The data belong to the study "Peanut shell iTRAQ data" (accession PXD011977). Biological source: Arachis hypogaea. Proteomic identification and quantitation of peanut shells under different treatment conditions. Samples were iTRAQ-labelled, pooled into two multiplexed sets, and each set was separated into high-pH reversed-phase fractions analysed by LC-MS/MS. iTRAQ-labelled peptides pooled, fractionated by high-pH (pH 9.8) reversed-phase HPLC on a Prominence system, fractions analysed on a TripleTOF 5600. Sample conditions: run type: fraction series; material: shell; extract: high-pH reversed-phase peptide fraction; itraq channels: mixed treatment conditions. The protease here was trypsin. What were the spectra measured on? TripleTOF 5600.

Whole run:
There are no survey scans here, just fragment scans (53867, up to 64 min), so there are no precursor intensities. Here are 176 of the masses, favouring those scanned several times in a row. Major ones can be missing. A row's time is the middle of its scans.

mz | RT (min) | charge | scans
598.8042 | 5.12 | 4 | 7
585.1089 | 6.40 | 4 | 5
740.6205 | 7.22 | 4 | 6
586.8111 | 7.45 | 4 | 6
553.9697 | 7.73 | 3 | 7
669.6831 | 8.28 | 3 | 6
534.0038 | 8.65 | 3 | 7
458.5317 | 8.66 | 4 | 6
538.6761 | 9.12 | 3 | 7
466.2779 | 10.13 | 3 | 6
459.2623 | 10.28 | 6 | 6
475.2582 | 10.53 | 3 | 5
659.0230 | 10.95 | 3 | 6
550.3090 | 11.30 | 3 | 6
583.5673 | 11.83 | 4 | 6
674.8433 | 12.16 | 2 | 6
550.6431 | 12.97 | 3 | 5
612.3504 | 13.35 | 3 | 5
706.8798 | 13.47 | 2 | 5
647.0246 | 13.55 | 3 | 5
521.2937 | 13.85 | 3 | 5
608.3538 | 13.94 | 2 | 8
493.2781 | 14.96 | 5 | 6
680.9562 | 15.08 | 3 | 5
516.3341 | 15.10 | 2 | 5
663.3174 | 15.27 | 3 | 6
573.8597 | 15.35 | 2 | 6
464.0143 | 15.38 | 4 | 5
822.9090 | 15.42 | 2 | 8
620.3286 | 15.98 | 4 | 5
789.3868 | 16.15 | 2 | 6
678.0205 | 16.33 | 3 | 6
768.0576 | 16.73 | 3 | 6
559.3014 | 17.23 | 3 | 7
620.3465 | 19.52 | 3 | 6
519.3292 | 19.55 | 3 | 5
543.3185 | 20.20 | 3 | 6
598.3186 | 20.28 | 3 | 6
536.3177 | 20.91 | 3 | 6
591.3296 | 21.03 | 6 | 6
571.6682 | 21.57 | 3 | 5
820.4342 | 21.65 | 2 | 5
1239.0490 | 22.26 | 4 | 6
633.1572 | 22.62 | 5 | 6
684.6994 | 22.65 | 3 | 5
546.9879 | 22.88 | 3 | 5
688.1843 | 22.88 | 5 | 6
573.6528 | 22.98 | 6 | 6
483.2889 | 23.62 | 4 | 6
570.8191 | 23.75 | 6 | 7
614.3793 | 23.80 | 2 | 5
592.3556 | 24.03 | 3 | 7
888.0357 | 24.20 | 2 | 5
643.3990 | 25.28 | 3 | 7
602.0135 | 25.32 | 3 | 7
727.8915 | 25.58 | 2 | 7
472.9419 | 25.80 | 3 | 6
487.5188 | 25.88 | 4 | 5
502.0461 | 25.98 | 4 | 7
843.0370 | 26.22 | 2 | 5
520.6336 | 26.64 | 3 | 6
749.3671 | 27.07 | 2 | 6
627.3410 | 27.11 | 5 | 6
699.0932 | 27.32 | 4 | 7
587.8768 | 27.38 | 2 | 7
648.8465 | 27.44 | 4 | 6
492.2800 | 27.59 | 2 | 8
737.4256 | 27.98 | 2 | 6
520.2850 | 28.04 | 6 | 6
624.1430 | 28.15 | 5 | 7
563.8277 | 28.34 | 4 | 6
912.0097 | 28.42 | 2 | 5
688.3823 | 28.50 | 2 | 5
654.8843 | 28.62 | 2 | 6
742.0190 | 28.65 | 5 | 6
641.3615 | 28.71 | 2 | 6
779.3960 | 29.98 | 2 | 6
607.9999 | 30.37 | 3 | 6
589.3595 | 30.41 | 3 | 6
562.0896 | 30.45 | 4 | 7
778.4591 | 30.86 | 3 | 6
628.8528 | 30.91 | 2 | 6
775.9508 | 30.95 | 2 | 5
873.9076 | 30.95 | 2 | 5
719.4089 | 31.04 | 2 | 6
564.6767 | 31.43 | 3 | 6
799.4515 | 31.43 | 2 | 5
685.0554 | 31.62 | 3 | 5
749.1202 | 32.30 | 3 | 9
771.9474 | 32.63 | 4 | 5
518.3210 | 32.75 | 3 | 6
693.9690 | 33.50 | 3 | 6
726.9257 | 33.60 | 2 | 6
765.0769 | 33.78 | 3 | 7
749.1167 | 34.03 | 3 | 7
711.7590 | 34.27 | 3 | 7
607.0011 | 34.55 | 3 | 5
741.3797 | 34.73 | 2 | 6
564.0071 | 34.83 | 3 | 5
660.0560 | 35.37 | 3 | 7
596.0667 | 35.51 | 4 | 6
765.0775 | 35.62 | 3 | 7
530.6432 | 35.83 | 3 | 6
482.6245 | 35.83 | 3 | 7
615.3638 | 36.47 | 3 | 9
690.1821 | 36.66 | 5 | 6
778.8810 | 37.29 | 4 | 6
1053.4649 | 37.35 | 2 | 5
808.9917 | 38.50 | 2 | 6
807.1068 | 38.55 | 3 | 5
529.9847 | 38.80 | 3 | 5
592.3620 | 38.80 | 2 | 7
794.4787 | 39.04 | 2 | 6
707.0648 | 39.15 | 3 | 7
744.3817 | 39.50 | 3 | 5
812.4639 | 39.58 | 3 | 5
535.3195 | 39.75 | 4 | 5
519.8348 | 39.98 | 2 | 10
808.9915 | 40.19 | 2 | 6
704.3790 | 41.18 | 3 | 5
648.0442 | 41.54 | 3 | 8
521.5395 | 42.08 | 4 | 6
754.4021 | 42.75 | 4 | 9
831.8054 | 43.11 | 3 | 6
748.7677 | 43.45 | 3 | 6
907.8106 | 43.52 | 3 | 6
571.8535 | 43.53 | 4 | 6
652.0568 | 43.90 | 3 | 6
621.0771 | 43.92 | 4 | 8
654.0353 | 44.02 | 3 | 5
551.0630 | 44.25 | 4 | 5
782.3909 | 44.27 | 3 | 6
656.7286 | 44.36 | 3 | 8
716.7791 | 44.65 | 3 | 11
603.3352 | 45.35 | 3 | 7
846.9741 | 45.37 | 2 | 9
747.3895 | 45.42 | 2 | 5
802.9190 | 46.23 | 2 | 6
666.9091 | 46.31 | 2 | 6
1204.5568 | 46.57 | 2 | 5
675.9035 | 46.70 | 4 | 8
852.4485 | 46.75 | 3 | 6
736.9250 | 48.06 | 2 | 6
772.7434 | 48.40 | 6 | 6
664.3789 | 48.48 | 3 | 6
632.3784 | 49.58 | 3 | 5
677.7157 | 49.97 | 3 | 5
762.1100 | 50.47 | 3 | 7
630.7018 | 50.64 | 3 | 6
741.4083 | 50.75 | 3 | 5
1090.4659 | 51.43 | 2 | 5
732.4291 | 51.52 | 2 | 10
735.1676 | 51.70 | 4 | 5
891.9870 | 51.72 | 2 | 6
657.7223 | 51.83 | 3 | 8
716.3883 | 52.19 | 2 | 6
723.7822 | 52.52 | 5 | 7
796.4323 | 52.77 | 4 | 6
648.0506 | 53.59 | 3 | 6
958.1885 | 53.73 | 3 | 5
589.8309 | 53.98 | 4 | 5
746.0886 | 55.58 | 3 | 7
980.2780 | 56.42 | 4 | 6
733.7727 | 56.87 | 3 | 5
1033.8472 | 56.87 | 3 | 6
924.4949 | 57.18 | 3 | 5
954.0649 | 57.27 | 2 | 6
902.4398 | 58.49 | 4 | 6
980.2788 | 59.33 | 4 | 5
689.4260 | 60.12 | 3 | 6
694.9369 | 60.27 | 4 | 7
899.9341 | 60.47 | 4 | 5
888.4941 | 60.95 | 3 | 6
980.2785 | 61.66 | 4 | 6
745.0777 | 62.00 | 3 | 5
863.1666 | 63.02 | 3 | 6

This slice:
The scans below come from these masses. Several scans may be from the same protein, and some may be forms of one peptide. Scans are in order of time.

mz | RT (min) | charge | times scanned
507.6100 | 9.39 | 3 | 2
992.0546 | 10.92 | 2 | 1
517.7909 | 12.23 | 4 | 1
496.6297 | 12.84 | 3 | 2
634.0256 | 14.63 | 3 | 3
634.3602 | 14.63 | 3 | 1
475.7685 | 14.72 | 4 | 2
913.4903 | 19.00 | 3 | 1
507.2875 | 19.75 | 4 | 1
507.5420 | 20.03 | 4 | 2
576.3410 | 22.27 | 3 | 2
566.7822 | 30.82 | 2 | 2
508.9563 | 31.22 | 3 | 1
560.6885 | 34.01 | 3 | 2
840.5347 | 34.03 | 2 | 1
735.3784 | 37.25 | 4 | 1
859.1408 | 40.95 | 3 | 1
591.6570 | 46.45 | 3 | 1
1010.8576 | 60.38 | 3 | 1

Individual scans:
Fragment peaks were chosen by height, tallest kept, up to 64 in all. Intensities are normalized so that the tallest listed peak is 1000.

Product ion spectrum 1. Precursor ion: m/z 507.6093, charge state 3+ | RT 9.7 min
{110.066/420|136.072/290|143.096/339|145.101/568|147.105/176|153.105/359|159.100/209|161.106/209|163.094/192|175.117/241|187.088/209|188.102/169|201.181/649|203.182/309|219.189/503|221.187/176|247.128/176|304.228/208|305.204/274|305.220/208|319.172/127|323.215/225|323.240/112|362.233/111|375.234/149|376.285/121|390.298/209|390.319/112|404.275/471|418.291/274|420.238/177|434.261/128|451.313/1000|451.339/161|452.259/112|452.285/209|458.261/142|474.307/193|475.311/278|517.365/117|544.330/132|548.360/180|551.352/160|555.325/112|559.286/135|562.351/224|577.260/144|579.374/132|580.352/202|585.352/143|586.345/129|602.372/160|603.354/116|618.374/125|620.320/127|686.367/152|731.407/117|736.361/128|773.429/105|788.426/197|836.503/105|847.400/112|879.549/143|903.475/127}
Annotated peaks: 404.275 b1, 475.311 b2, 175.117 y1, 562.351 b3, 788.426 y7, 474.307 y4, 602.372 y5, 375.234 y3, 559.286 y11++, 544.330 b3-H2O, 376.285 a1, 731.407 y6
What it could be: {"[iTRAQ8plex]-VASGNGEQVLSR": "90%"}
Protein: 1,3-beta-glucan synthase (Ahy_B03g066840, A0A445A4Z9)

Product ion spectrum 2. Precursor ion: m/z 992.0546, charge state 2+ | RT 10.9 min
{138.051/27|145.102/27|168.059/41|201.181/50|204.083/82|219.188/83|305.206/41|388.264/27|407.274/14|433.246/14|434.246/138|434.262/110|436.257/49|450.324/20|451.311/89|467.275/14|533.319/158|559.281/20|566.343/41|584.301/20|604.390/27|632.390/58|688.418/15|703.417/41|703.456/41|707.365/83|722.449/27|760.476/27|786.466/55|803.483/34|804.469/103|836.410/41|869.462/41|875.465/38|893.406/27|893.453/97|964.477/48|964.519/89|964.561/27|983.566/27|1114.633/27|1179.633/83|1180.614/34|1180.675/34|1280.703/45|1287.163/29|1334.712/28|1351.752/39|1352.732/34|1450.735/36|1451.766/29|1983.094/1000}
Annotated peaks: 533.319 b2, 434.262 b1, 804.469 b5, 451.311 y1, 1179.633 y8, 632.390 b3, 786.466 b5-H2O, 566.343 y2, 869.462 y5, 703.417 b4, 1450.735 y11, 604.390 a3, 1114.633 b8
What it could be: {"[iTRAQ8plex]-EVVATPNVTSDDK[iTRAQ8plex]": "99%"}
Protein: Agenet domain-containing protein (Ahy_B09g096273, A0A444XJI9)

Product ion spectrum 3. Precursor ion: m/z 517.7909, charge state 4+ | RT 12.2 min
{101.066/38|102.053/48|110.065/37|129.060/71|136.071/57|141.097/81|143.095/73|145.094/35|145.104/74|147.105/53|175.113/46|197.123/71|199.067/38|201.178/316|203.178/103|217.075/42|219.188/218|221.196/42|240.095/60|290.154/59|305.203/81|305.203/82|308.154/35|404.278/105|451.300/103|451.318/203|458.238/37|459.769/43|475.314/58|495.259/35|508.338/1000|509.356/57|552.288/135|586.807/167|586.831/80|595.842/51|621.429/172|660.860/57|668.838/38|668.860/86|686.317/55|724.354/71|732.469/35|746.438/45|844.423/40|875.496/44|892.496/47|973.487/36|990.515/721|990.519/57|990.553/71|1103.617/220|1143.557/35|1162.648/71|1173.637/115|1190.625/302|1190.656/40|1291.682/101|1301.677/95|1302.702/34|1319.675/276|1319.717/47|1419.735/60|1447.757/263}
Annotated peaks: 508.338 y2, 990.515 b6, 1190.625 b8, 1319.675 b9, 1447.757 b10, 1103.617 b7, 451.318 y1, 621.429 y3, 586.807 b8-H2O++, 404.278 b1, 1291.682 a9, 1301.677 b9-H2O, 1419.735 y10-H2O, 475.314 b2, 746.438 b4, 875.496 b5, 973.487 b6-NH3, 732.469 y4-NH3
What it could be: {"[iTRAQ8plex]-VARDEDLSEQIGK[iTRAQ8plex]": "99%"}
Protein: ubiquitinyl hydrolase 1 (Ahy_A07g031608, A0A445C4I0)

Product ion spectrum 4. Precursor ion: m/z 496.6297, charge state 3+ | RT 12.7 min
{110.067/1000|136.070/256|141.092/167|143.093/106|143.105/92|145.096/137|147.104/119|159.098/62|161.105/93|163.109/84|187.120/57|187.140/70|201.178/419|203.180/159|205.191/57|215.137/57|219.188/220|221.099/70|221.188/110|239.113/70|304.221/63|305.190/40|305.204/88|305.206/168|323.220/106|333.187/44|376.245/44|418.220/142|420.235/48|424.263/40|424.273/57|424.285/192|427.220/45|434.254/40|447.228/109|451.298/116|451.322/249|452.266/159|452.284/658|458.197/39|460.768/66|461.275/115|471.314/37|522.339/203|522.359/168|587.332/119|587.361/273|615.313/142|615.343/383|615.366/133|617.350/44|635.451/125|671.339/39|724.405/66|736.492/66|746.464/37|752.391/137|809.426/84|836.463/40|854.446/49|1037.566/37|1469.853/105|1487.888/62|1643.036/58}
Annotated peaks: 452.284 b1, 615.343 b2, 587.361 a2, 451.322 y1, 424.285 a1, 522.359 y2, 418.220 b4-H2O++, 752.391 b3, 635.451 y3, 724.405 a3, 736.492 y4, 1487.888 p, 1037.566 b6
What it could be: {"[iTRAQ8plex]-FYHTLAK[iTRAQ8plex]": "90%"}
Protein: Endoplasmin homolog (Ahy_A07g034704, A0A445CCH7)

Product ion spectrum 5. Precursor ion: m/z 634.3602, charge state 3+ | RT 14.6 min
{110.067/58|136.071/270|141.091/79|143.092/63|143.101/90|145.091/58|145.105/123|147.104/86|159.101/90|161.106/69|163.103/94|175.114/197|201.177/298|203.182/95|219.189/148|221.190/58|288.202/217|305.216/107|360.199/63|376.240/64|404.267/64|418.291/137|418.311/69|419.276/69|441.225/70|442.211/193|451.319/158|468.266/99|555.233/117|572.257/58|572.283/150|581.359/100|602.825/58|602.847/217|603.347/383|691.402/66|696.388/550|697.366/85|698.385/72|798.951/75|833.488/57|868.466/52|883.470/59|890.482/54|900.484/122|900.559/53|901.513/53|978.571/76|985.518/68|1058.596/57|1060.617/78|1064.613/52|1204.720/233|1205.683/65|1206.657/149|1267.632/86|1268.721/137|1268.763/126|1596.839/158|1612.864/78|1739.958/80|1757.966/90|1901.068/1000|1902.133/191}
Annotated peaks: 696.388 b3, 603.347 y7++ iso1, 288.202 y2, 602.847 y7++, 418.291 b1, 581.359 b2, 1612.864 b8, 978.571 y5
What it could be: {"[iTRAQ8plex]-LYDPEK[iTRAQ8plex]EELR at M+1": "98%"}
Protein: ubiquitinyl hydrolase 1 (Ahy_A07g031608, A0A445C4I0)

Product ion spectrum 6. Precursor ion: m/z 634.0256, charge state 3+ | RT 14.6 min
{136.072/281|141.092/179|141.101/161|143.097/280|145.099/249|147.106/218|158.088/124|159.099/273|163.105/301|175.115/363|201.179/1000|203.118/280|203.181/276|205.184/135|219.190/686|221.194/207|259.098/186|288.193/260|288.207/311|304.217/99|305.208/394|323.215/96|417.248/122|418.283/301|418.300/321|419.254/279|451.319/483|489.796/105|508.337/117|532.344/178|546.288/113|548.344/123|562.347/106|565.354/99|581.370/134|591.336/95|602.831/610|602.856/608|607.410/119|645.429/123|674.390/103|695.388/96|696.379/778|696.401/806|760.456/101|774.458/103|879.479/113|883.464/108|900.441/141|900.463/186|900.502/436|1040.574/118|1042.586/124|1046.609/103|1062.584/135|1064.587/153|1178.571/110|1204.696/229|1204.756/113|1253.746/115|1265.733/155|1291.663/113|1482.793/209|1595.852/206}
Annotated peaks: 696.379 b3, 602.856 y7++, 418.300 b1, 288.207 y2, 1204.696 y7, 1482.793 y9, 1595.852 b8-NH3, 581.370 b2, 417.248 y3, 546.288 y4, 489.796 y5++
What it could be: {"[iTRAQ8plex]-LYDPEK[iTRAQ8plex]EELR": "99%"}
Protein: ubiquitinyl hydrolase 1 (Ahy_A07g031608, A0A445C4I0)

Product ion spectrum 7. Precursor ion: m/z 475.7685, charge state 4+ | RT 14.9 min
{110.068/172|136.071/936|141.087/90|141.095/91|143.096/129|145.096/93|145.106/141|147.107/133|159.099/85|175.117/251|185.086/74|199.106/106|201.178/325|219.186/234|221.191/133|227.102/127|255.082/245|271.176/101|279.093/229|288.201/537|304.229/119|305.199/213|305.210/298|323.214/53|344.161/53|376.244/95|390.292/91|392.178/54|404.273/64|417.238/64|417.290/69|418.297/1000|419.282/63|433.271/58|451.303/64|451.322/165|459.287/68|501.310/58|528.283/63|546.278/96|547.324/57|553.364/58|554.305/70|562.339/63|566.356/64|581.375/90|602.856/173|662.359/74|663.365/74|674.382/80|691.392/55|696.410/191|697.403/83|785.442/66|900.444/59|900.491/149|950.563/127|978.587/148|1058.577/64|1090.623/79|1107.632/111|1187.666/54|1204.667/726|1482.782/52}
The same neutral mass as scan 6, at another charge and at about the same time. Shared peaks include that scan's b1, y2, y3, y4, y7++ and y9.
Annotated peaks: 418.297 b1, 1204.667 y7, 288.201 y2, 305.210 cleaved tag, 175.117 y1, 602.856 y7++, 978.587 y5, 1107.632 y6, 271.176 y2-NH3, 546.278 y4, 1090.623 y6-NH3, 417.238 y3, 528.283 y4-H2O, 553.364 a2, 691.392 int EK[iTRAQ8plex]E, 1187.666 y7-NH3, 1482.782 y9
What it could be: {"[iTRAQ8plex]-LYDPEK[iTRAQ8plex]EELR": "99%"}
Protein: ubiquitinyl hydrolase 1 (Ahy_A07g031608, A0A445C4I0)

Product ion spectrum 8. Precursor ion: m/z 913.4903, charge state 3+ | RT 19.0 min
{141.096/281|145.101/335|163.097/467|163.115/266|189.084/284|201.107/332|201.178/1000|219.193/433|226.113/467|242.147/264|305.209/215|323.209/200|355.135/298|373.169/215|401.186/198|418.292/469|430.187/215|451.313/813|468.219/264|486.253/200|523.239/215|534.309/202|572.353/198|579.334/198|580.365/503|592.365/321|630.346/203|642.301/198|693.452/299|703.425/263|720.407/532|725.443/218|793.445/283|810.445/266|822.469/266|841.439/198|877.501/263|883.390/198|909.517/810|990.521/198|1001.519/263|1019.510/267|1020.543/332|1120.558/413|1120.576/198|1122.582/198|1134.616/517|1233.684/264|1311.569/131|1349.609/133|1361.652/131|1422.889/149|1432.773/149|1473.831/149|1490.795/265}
Annotated peaks: 451.313 y1, 909.517 y5, 720.407 b4, 1134.616 y7, 580.365 y2, 418.292 b1, 1020.543 y6-NH3, 592.365 b3, 693.452 y3, 1233.684 b9, 1001.519 b7-H2O, 1120.576 b8
What it could be: {"[iTRAQ8plex]-ISSQPSDTLQENPQSELEK[iTRAQ8plex]": "99%"}
Protein: DUF4005 domain-containing protein (Ahy_A01g000058, A0A445EJ70)

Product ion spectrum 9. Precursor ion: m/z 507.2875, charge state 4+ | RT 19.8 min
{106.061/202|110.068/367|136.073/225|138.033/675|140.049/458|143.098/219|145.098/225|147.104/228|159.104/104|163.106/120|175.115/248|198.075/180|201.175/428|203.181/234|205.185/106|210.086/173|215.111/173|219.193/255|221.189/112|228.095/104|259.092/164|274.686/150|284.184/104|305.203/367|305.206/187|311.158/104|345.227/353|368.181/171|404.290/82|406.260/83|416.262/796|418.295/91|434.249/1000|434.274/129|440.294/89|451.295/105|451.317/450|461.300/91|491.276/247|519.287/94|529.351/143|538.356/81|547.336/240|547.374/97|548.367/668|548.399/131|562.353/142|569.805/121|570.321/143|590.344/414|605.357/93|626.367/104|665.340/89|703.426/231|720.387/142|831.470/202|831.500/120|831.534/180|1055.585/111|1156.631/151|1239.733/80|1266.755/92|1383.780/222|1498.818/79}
Annotated peaks: 434.249 b1, 416.262 y4, 590.344 b3, 345.227 y3, 491.276 b2, 703.426 b4, 1383.780 b10, 215.111 y2-NH3, 1156.631 b8, 529.351 y5, 562.353 a3, 569.805 b8-H2O++, 831.500 b5, 1055.585 b7, 626.367 y6-NH3, 519.287 b7-H2O++, 406.260 a1
What it could be: {"[iTRAQ8plex]-EGVIQHSTINNLAIGR": "99%"}
Protein: thioredoxin-dependent peroxiredoxin (Ahy_A02g005667, A0A445E7Y2)

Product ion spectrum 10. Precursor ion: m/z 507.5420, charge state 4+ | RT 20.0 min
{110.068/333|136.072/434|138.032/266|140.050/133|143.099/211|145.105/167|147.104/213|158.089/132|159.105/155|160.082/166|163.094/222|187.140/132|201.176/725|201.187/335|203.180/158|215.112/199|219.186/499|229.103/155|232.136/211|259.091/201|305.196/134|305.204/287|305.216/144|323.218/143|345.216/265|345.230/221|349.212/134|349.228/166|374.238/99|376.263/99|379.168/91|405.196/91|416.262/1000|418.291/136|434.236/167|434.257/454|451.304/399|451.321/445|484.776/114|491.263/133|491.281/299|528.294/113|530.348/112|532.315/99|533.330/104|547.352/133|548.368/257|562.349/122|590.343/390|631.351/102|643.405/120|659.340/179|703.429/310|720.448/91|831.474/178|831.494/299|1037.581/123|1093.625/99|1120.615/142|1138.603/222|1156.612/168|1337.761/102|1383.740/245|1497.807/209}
Annotated peaks: 416.262 y4, 434.257 b1, 590.343 b3, 703.429 b4, 491.281 b2, 831.494 b5, 1383.740 b10, 1138.603 b8-H2O, 345.230 y3, 232.136 y2, 1497.807 b11, 215.112 y2-NH3, 1156.612 b8, 305.216 cleaved tag, 1037.581 b7-H2O, 562.349 a3, 484.776 b6++, 528.294 b7++
What it could be: {"[iTRAQ8plex]-EGVIQHSTINNLAIGR at M+1": "85%", "[iTRAQ8plex]-EGVIQHSTIN[Deamidated]NLAIGR": "5%"}
Protein: thioredoxin-dependent peroxiredoxin (Ahy_A02g005667, A0A445E7Y2)

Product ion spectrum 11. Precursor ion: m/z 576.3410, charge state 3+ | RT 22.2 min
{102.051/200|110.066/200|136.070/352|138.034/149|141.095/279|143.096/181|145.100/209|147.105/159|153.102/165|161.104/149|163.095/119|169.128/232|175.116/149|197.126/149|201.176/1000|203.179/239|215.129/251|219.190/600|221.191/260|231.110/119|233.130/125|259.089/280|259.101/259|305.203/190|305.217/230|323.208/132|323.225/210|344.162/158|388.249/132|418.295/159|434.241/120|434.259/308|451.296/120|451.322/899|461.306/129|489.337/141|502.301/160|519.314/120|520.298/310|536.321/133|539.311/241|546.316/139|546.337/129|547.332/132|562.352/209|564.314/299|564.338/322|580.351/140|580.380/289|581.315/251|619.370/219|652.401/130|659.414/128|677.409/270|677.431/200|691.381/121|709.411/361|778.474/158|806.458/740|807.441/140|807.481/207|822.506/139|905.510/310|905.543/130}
Annotated peaks: 451.322 y1, 806.458 b5, 709.411 y3, 564.338 b3, 905.510 b6, 677.409 b4, 562.352 y2-H2O, 580.351 y2, 546.316 b3-H2O, 659.414 b4-H2O, 691.381 y3-H2O
What it could be: {"[iTRAQ8plex]-TGTLEVIEEK[iTRAQ8plex]": "99%"}
Protein: procollagen-proline 4-dioxygenase (Ahy_A01g003472, A0A445ETF6)

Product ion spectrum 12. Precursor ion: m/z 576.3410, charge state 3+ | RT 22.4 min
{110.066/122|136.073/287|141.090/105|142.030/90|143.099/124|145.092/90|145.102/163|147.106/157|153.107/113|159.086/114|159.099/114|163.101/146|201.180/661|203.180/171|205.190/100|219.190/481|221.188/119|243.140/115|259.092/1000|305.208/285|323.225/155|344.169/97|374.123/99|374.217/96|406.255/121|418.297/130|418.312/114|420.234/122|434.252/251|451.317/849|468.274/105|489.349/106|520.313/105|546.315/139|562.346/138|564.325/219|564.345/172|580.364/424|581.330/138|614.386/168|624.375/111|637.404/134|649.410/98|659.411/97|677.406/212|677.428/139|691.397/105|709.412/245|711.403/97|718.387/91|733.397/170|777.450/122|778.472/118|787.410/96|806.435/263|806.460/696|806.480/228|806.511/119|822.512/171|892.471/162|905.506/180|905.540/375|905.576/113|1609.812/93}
Same precursor as scan 11 and at about the same time. Recurring here: scan 11's b3, b4, b5, y1, y2 and y3.
Annotated peaks: 451.317 y1, 806.460 b5, 580.364 y2, 905.540 b6, 709.412 y3, 564.325 b3, 677.406 b4, 546.315 b3-H2O, 562.346 y2-H2O, 406.255 b1, 691.397 y3-H2O, 659.411 b4-H2O
What it could be: {"[iTRAQ8plex]-TGTLEVIEEK[iTRAQ8plex]": "99%"}
Protein: procollagen-proline 4-dioxygenase (Ahy_A01g003472, A0A445ETF6)

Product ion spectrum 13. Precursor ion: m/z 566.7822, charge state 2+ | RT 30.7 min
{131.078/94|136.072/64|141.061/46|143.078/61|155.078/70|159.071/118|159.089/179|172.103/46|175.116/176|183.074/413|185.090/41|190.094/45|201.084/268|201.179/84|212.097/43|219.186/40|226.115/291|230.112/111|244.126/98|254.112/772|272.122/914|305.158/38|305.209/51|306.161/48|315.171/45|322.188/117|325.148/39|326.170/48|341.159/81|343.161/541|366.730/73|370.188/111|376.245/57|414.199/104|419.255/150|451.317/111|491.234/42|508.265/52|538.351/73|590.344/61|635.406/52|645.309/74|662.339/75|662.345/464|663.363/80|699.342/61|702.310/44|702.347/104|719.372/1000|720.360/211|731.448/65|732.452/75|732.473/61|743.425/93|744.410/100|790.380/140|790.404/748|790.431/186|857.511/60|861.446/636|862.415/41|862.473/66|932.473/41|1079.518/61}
Annotated peaks: 719.372 y6, 272.122 b3, 254.112 b3-H2O, 790.404 y7, 861.446 y8, 343.161 b4, 183.074 b2-H2O, 201.084 b2, 175.116 y1, 322.188 y2, 230.112 int SAA, 414.199 b5, 702.347 y6-NH3, 244.126 a3, 341.159 int PGW, 662.339 y5, 645.309 y5-NH3, 508.265 y3, 491.234 y3-NH3, 932.473 y9, 325.148 b4-H2O, 305.158 y2-NH3
What it could be: {"[Acetyl]-ASAAAGPGWFR": "99%"}
Protein: Ribonuclease (Ahy_B08g089080, A0A444XWM2)

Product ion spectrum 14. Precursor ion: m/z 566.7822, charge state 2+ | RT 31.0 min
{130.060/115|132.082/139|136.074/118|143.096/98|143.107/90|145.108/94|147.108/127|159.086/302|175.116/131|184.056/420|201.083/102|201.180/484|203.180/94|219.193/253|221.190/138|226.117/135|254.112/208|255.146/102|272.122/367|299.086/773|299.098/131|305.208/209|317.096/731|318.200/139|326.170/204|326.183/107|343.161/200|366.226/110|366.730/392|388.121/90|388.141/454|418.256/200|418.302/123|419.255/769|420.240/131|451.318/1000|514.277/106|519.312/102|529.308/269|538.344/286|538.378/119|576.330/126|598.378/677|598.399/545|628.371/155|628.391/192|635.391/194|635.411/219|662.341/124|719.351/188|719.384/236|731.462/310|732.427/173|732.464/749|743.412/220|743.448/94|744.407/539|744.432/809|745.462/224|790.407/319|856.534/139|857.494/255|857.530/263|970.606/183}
The same precursor as scan 13 and at about the same time. The peaks in common include scan 13's b3, b4, y1, y5 and y7.
Annotated peaks: 272.122 b3, 790.407 y7, 254.112 b3-H2O, 343.161 b4, 719.351 y6, 175.116 y1, 662.341 y5
What it could be: {"[Acetyl]-ASAAAGPGWFR": "90%"}
Protein: Ribonuclease (Ahy_B08g089080, A0A444XWM2)

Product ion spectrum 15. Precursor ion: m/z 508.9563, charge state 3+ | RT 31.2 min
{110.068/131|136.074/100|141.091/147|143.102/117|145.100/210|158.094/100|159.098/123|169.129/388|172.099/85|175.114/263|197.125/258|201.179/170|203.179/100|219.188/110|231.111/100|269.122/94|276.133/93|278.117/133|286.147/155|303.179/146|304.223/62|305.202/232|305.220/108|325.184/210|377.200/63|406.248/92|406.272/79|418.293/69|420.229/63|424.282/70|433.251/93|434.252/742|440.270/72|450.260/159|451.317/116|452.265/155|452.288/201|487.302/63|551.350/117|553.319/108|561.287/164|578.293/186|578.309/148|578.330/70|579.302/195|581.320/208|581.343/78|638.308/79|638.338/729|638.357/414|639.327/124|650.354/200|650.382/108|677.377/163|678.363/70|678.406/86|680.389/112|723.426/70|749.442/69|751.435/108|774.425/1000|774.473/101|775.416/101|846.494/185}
Annotated peaks: 774.425 y6, 434.252 b1, 638.338 b3, 581.320 b2, 561.287 y4-NH3, 677.377 y5, 286.147 y2-NH3, 578.309 y4, 303.179 y2, 553.319 a2, 751.435 b4, 158.094 y1-NH3
What it could be: {"[iTRAQ8plex]-EFGIPVQFQR": "99%"}
Protein: ubiquitinyl hydrolase 1 (Ahy_A07g031608, A0A445C4I0)

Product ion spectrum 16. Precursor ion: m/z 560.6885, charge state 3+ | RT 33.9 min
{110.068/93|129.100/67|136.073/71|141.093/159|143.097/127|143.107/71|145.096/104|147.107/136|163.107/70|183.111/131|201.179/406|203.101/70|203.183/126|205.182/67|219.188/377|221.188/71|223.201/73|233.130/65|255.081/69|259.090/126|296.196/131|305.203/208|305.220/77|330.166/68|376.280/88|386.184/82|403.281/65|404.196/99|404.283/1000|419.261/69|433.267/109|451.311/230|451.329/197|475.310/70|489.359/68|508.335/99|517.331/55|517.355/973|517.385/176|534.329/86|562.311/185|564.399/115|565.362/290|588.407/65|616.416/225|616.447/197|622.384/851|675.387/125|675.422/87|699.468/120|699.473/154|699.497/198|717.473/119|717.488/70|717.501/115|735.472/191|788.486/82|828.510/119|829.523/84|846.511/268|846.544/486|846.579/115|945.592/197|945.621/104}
Annotated peaks: 404.283 b1, 517.355 b2, 622.384 y4, 565.362 y3, 846.511 b5, 451.311 y1, 945.592 b6, 735.472 y5, 699.473 b4-H2O, 828.510 b5-H2O, 508.335 y2, 376.280 a1, 717.488 b4, 330.166 int VTE
What it could be: {"[iTRAQ8plex]-VIVTEVLGGGK[iTRAQ8plex]": "99%"}
Protein: Ribonuclease (Ahy_B08g089080, A0A444XWM2)

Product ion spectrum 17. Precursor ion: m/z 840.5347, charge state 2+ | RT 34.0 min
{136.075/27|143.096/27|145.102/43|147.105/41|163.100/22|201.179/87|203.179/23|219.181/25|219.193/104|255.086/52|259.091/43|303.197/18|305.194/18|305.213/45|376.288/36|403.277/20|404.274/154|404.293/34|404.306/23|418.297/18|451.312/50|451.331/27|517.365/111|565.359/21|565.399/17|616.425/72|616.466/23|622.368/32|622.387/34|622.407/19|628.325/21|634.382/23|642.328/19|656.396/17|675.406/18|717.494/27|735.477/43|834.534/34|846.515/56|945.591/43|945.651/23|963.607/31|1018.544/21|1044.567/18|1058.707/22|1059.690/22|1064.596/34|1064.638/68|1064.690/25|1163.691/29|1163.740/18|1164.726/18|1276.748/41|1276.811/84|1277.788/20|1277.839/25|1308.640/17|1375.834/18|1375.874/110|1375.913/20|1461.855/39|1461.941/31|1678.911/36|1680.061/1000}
Same neutral mass as scan 16, at another charge and at about the same time. Recurring here: scan 16's b2, b4, b5, b6, y1, y3, y4 and y5.
Annotated peaks: 404.274 b1, 517.365 b2, 616.425 b3, 1064.638 y8, 846.515 b5, 451.312 y1, 305.213 cleaved tag, 945.591 b6, 735.477 y5, 376.288 a1, 622.387 y4, 834.534 y6, 1163.691 y9, 717.494 b4, 565.359 y3
What it could be: {"[iTRAQ8plex]-VIVTEVLGGGK[iTRAQ8plex]": "99%"}
Protein: Ribonuclease (Ahy_B08g089080, A0A444XWM2)

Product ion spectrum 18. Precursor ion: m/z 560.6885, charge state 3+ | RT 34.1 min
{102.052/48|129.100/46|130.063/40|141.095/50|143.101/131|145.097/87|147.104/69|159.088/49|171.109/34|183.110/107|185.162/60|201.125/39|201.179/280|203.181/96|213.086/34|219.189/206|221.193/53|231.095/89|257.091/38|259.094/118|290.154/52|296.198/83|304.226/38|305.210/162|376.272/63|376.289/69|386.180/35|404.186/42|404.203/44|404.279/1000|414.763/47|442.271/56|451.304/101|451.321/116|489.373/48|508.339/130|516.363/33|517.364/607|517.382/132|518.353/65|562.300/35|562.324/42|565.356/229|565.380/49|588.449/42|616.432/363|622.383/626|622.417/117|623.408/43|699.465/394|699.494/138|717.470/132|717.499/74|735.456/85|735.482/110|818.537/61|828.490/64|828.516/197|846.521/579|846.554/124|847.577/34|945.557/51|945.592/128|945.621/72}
The same precursor as scan 16 and at about the same time. The peaks in common include that scan's b2, b5, b6, y1, y2, y3, y4 and y5.
Annotated peaks: 404.279 b1, 622.383 y4, 517.364 b2, 846.521 b5, 699.465 b4-H2O, 616.432 b3, 565.356 y3, 828.516 b5-H2O, 305.210 cleaved tag, 717.470 b4, 508.339 y2, 945.592 b6, 451.321 y1, 231.095 int TE, 735.456 y5, 376.289 a1, 945.557 y7-H2O, 489.373 a2, 213.086 int TE-H2O
What it could be: {"[iTRAQ8plex]-VIVTEVLGGGK[iTRAQ8plex]": "99%"}
Protein: Ribonuclease (Ahy_B08g089080, A0A444XWM2)

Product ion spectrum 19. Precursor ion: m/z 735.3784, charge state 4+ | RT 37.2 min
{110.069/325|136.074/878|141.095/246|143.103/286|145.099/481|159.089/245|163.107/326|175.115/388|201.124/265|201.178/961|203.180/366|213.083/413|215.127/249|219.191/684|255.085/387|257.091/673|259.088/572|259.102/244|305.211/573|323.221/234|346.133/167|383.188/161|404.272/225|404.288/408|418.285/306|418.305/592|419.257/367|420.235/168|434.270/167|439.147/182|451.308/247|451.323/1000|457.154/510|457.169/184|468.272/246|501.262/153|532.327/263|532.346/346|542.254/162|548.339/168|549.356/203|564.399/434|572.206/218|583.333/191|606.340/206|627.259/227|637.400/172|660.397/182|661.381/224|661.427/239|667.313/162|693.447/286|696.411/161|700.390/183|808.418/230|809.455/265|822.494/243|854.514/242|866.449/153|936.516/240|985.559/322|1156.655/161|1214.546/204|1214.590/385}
Annotated peaks: 451.323 y1, 136.074 imm(Y), 418.305 b1, 305.211 cleaved tag, 564.399 y2, 532.346 b2, 985.559 y5, 693.447 y3, 822.494 y4, 808.418 b4, 661.381 b3, 1214.546 b8
What it could be: {"[iTRAQ8plex]-LNEM[Oxidation]AGYDPDEDIGLYEEIK[iTRAQ8plex]": "99%"}
Protein: ubiquitinyl hydrolase 1 (Ahy_A07g031608, A0A445C4I0)

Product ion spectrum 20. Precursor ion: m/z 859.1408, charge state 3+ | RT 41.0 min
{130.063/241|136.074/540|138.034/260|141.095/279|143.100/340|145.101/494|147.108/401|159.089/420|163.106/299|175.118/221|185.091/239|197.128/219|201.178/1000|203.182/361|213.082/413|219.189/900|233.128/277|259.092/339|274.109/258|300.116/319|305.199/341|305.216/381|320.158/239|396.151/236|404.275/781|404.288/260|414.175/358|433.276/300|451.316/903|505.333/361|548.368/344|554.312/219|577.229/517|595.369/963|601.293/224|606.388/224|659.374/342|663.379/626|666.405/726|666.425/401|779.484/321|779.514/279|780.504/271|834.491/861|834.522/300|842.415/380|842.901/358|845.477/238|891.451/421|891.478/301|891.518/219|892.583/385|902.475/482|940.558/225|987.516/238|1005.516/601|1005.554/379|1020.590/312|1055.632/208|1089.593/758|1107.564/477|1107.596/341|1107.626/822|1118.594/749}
Annotated peaks: 595.369 y3, 451.316 y1, 834.491 b5, 404.275 b1, 1089.593 b7-H2O, 666.405 y4, 136.074 imm(Y), 159.089 imm(W), 892.583 y6, 505.333 b2, 1107.596 b7, 779.484 y5, 300.116 int SPD, 606.388 b3, 1055.632 y7
What it could be: {"[iTRAQ8plex]-VTTLDWSPDSNYLLAGSK[iTRAQ8plex]": "99%"}
Protein: Small-subunit processome Utp12 domain-containing protein (Ahy_B08g092208, A0A444Y3F3)

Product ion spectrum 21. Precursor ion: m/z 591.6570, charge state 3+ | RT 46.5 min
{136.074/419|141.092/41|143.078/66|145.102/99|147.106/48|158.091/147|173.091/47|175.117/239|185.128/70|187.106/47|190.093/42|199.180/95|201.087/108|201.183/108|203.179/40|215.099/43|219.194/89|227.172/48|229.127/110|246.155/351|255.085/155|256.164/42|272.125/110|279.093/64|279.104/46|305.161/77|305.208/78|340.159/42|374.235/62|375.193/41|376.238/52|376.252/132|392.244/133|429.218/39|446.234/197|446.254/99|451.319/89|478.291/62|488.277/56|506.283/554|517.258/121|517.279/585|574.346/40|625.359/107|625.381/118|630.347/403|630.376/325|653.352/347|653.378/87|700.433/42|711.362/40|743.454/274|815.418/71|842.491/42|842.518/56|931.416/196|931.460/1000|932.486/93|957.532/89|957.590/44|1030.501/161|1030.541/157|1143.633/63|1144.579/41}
Annotated peaks: 931.460 b5, 517.279 y5, 506.283 b2, 136.074 imm(Y), 630.347 y6, 246.155 y2, 653.352 b3, 743.454 y7, 175.117 y1, 446.234 y4, 1030.501 b6, 158.091 y1-NH3, 392.244 b1, 229.127 y2-NH3, 272.125 int AAE, 201.087 int AE, 625.359 a3, 199.180 int LL-CO, 957.532 y9, 185.128 int LA, 478.291 a2, 488.277 b2-H2O, 842.518 y8, 227.172 int LL, 173.091 int AE-CO, 256.164 int LAA, 375.193 y3, 429.218 y4-NH3
What it could be: {"[iTRAQ8plex]-SNFYDVLLAAEAR": "99%"}
Protein: Ribonuclease (Ahy_B08g089080, A0A444XWM2)

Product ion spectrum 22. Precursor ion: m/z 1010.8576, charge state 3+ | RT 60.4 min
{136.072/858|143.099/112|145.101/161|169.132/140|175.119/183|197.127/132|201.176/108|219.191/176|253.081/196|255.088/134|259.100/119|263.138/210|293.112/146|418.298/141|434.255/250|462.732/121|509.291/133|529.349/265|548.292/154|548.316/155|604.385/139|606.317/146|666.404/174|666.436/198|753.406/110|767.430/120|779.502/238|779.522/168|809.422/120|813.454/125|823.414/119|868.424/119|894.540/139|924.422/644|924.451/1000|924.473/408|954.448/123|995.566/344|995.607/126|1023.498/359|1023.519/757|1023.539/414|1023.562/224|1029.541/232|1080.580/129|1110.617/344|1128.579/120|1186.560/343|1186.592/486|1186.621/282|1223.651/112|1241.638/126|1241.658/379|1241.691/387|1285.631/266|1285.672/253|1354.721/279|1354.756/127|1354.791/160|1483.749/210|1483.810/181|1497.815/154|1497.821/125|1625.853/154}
Annotated peaks: 924.451 b5, 1023.498 b6, 995.566 y8, 1186.560 b7, 1354.721 y11, 1285.631 b8, 529.349 y4, 434.255 b1, 779.502 y6, 1483.749 y12, 175.119 y1, 666.404 y5, 548.292 b2, 1241.638 y10, 809.422 b4
What it could be: {"[iTRAQ8plex]-ENFNDVYVVYELMDTDLHQIIR": "99%"}
Protein: Mitogen-activated protein kinase (Ahy_A04g018111, A0A444ZMP3)

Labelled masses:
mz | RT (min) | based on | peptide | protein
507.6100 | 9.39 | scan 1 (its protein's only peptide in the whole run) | [iTRAQ8plex]-VASGNGEQVLSR | 1,3-beta-glucan synthase (A0A445A4Z9) (rests on one peptide)
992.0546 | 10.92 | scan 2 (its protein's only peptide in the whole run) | [iTRAQ8plex]-EVVATPNVTSDDK[iTRAQ8plex] | Agenet domain-containing protein (A0A444XJI9) (rests on one peptide)
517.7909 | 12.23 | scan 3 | [iTRAQ8plex]-VARDEDLSEQIGK[iTRAQ8plex] | ubiquitinyl hydrolase 1 (A0A445C4I0)
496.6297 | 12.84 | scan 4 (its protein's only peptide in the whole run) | [iTRAQ8plex]-FYHTLAK[iTRAQ8plex] | Endoplasmin homolog (A0A445CCH7) (rests on one peptide)
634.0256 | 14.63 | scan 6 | [iTRAQ8plex]-LYDPEK[iTRAQ8plex]EELR | ubiquitinyl hydrolase 1 (A0A445C4I0)
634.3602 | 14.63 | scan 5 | [iTRAQ8plex]-LYDPEK[iTRAQ8plex]EELR at M+1 | ubiquitinyl hydrolase 1 (A0A445C4I0)
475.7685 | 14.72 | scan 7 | [iTRAQ8plex]-LYDPEK[iTRAQ8plex]EELR | ubiquitinyl hydrolase 1 (A0A445C4I0)
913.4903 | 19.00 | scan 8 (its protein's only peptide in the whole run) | [iTRAQ8plex]-ISSQPSDTLQENPQSELEK[iTRAQ8plex] | DUF4005 domain-containing protein (A0A445EJ70) (rests on one peptide)
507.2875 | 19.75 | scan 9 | [iTRAQ8plex]-EGVIQHSTINNLAIGR | thioredoxin-dependent peroxiredoxin (A0A445E7Y2)
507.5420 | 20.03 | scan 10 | [iTRAQ8plex]-EGVIQHSTINNLAIGR at M+1 | thioredoxin-dependent peroxiredoxin (A0A445E7Y2)
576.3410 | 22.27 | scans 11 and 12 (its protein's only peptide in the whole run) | [iTRAQ8plex]-TGTLEVIEEK[iTRAQ8plex] | procollagen-proline 4-dioxygenase (A0A445ETF6) (rests on one peptide)
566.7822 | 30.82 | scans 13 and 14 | [Acetyl]-ASAAAGPGWFR | Ribonuclease (A0A444XWM2)
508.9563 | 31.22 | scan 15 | [iTRAQ8plex]-EFGIPVQFQR | ubiquitinyl hydrolase 1 (A0A445C4I0)
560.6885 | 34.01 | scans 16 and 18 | [iTRAQ8plex]-VIVTEVLGGGK[iTRAQ8plex] | Ribonuclease (A0A444XWM2)
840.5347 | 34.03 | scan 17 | [iTRAQ8plex]-VIVTEVLGGGK[iTRAQ8plex] | Ribonuclease (A0A444XWM2)
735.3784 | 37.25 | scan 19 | [iTRAQ8plex]-LNEM[Oxidation]AGYDPDEDIGLYEEIK[iTRAQ8plex] | ubiquitinyl hydrolase 1 (A0A445C4I0)
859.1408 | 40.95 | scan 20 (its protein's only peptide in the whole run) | [iTRAQ8plex]-VTTLDWSPDSNYLLAGSK[iTRAQ8plex] | Small-subunit processome Utp12 domain-containing protein (A0A444Y3F3) (rests on one peptide)
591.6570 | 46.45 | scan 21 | [iTRAQ8plex]-SNFYDVLLAAEAR | Ribonuclease (A0A444XWM2)
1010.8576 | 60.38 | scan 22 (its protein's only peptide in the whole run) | [iTRAQ8plex]-ENFNDVYVVYELMDTDLHQIIR | Mitogen-activated protein kinase (A0A444ZMP3) (rests on one peptide)

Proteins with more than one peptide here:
- Scans 3, 5, 6, 7, 15 and 19: 4 peptides of ubiquitinyl hydrolase 1 (Ahy_A07g031608, A0A445C4I0). These scans cover residues 571-583, 616-625, 698-707 and 727-746 of its 1173 residues.
- Scans 13, 14, 16, 17, 18 and 21: 3 peptides of Ribonuclease (Ahy_B08g089080, A0A444XWM2). These scans cover residues 2-12, 533-545 and 737-747 of its 989 residues.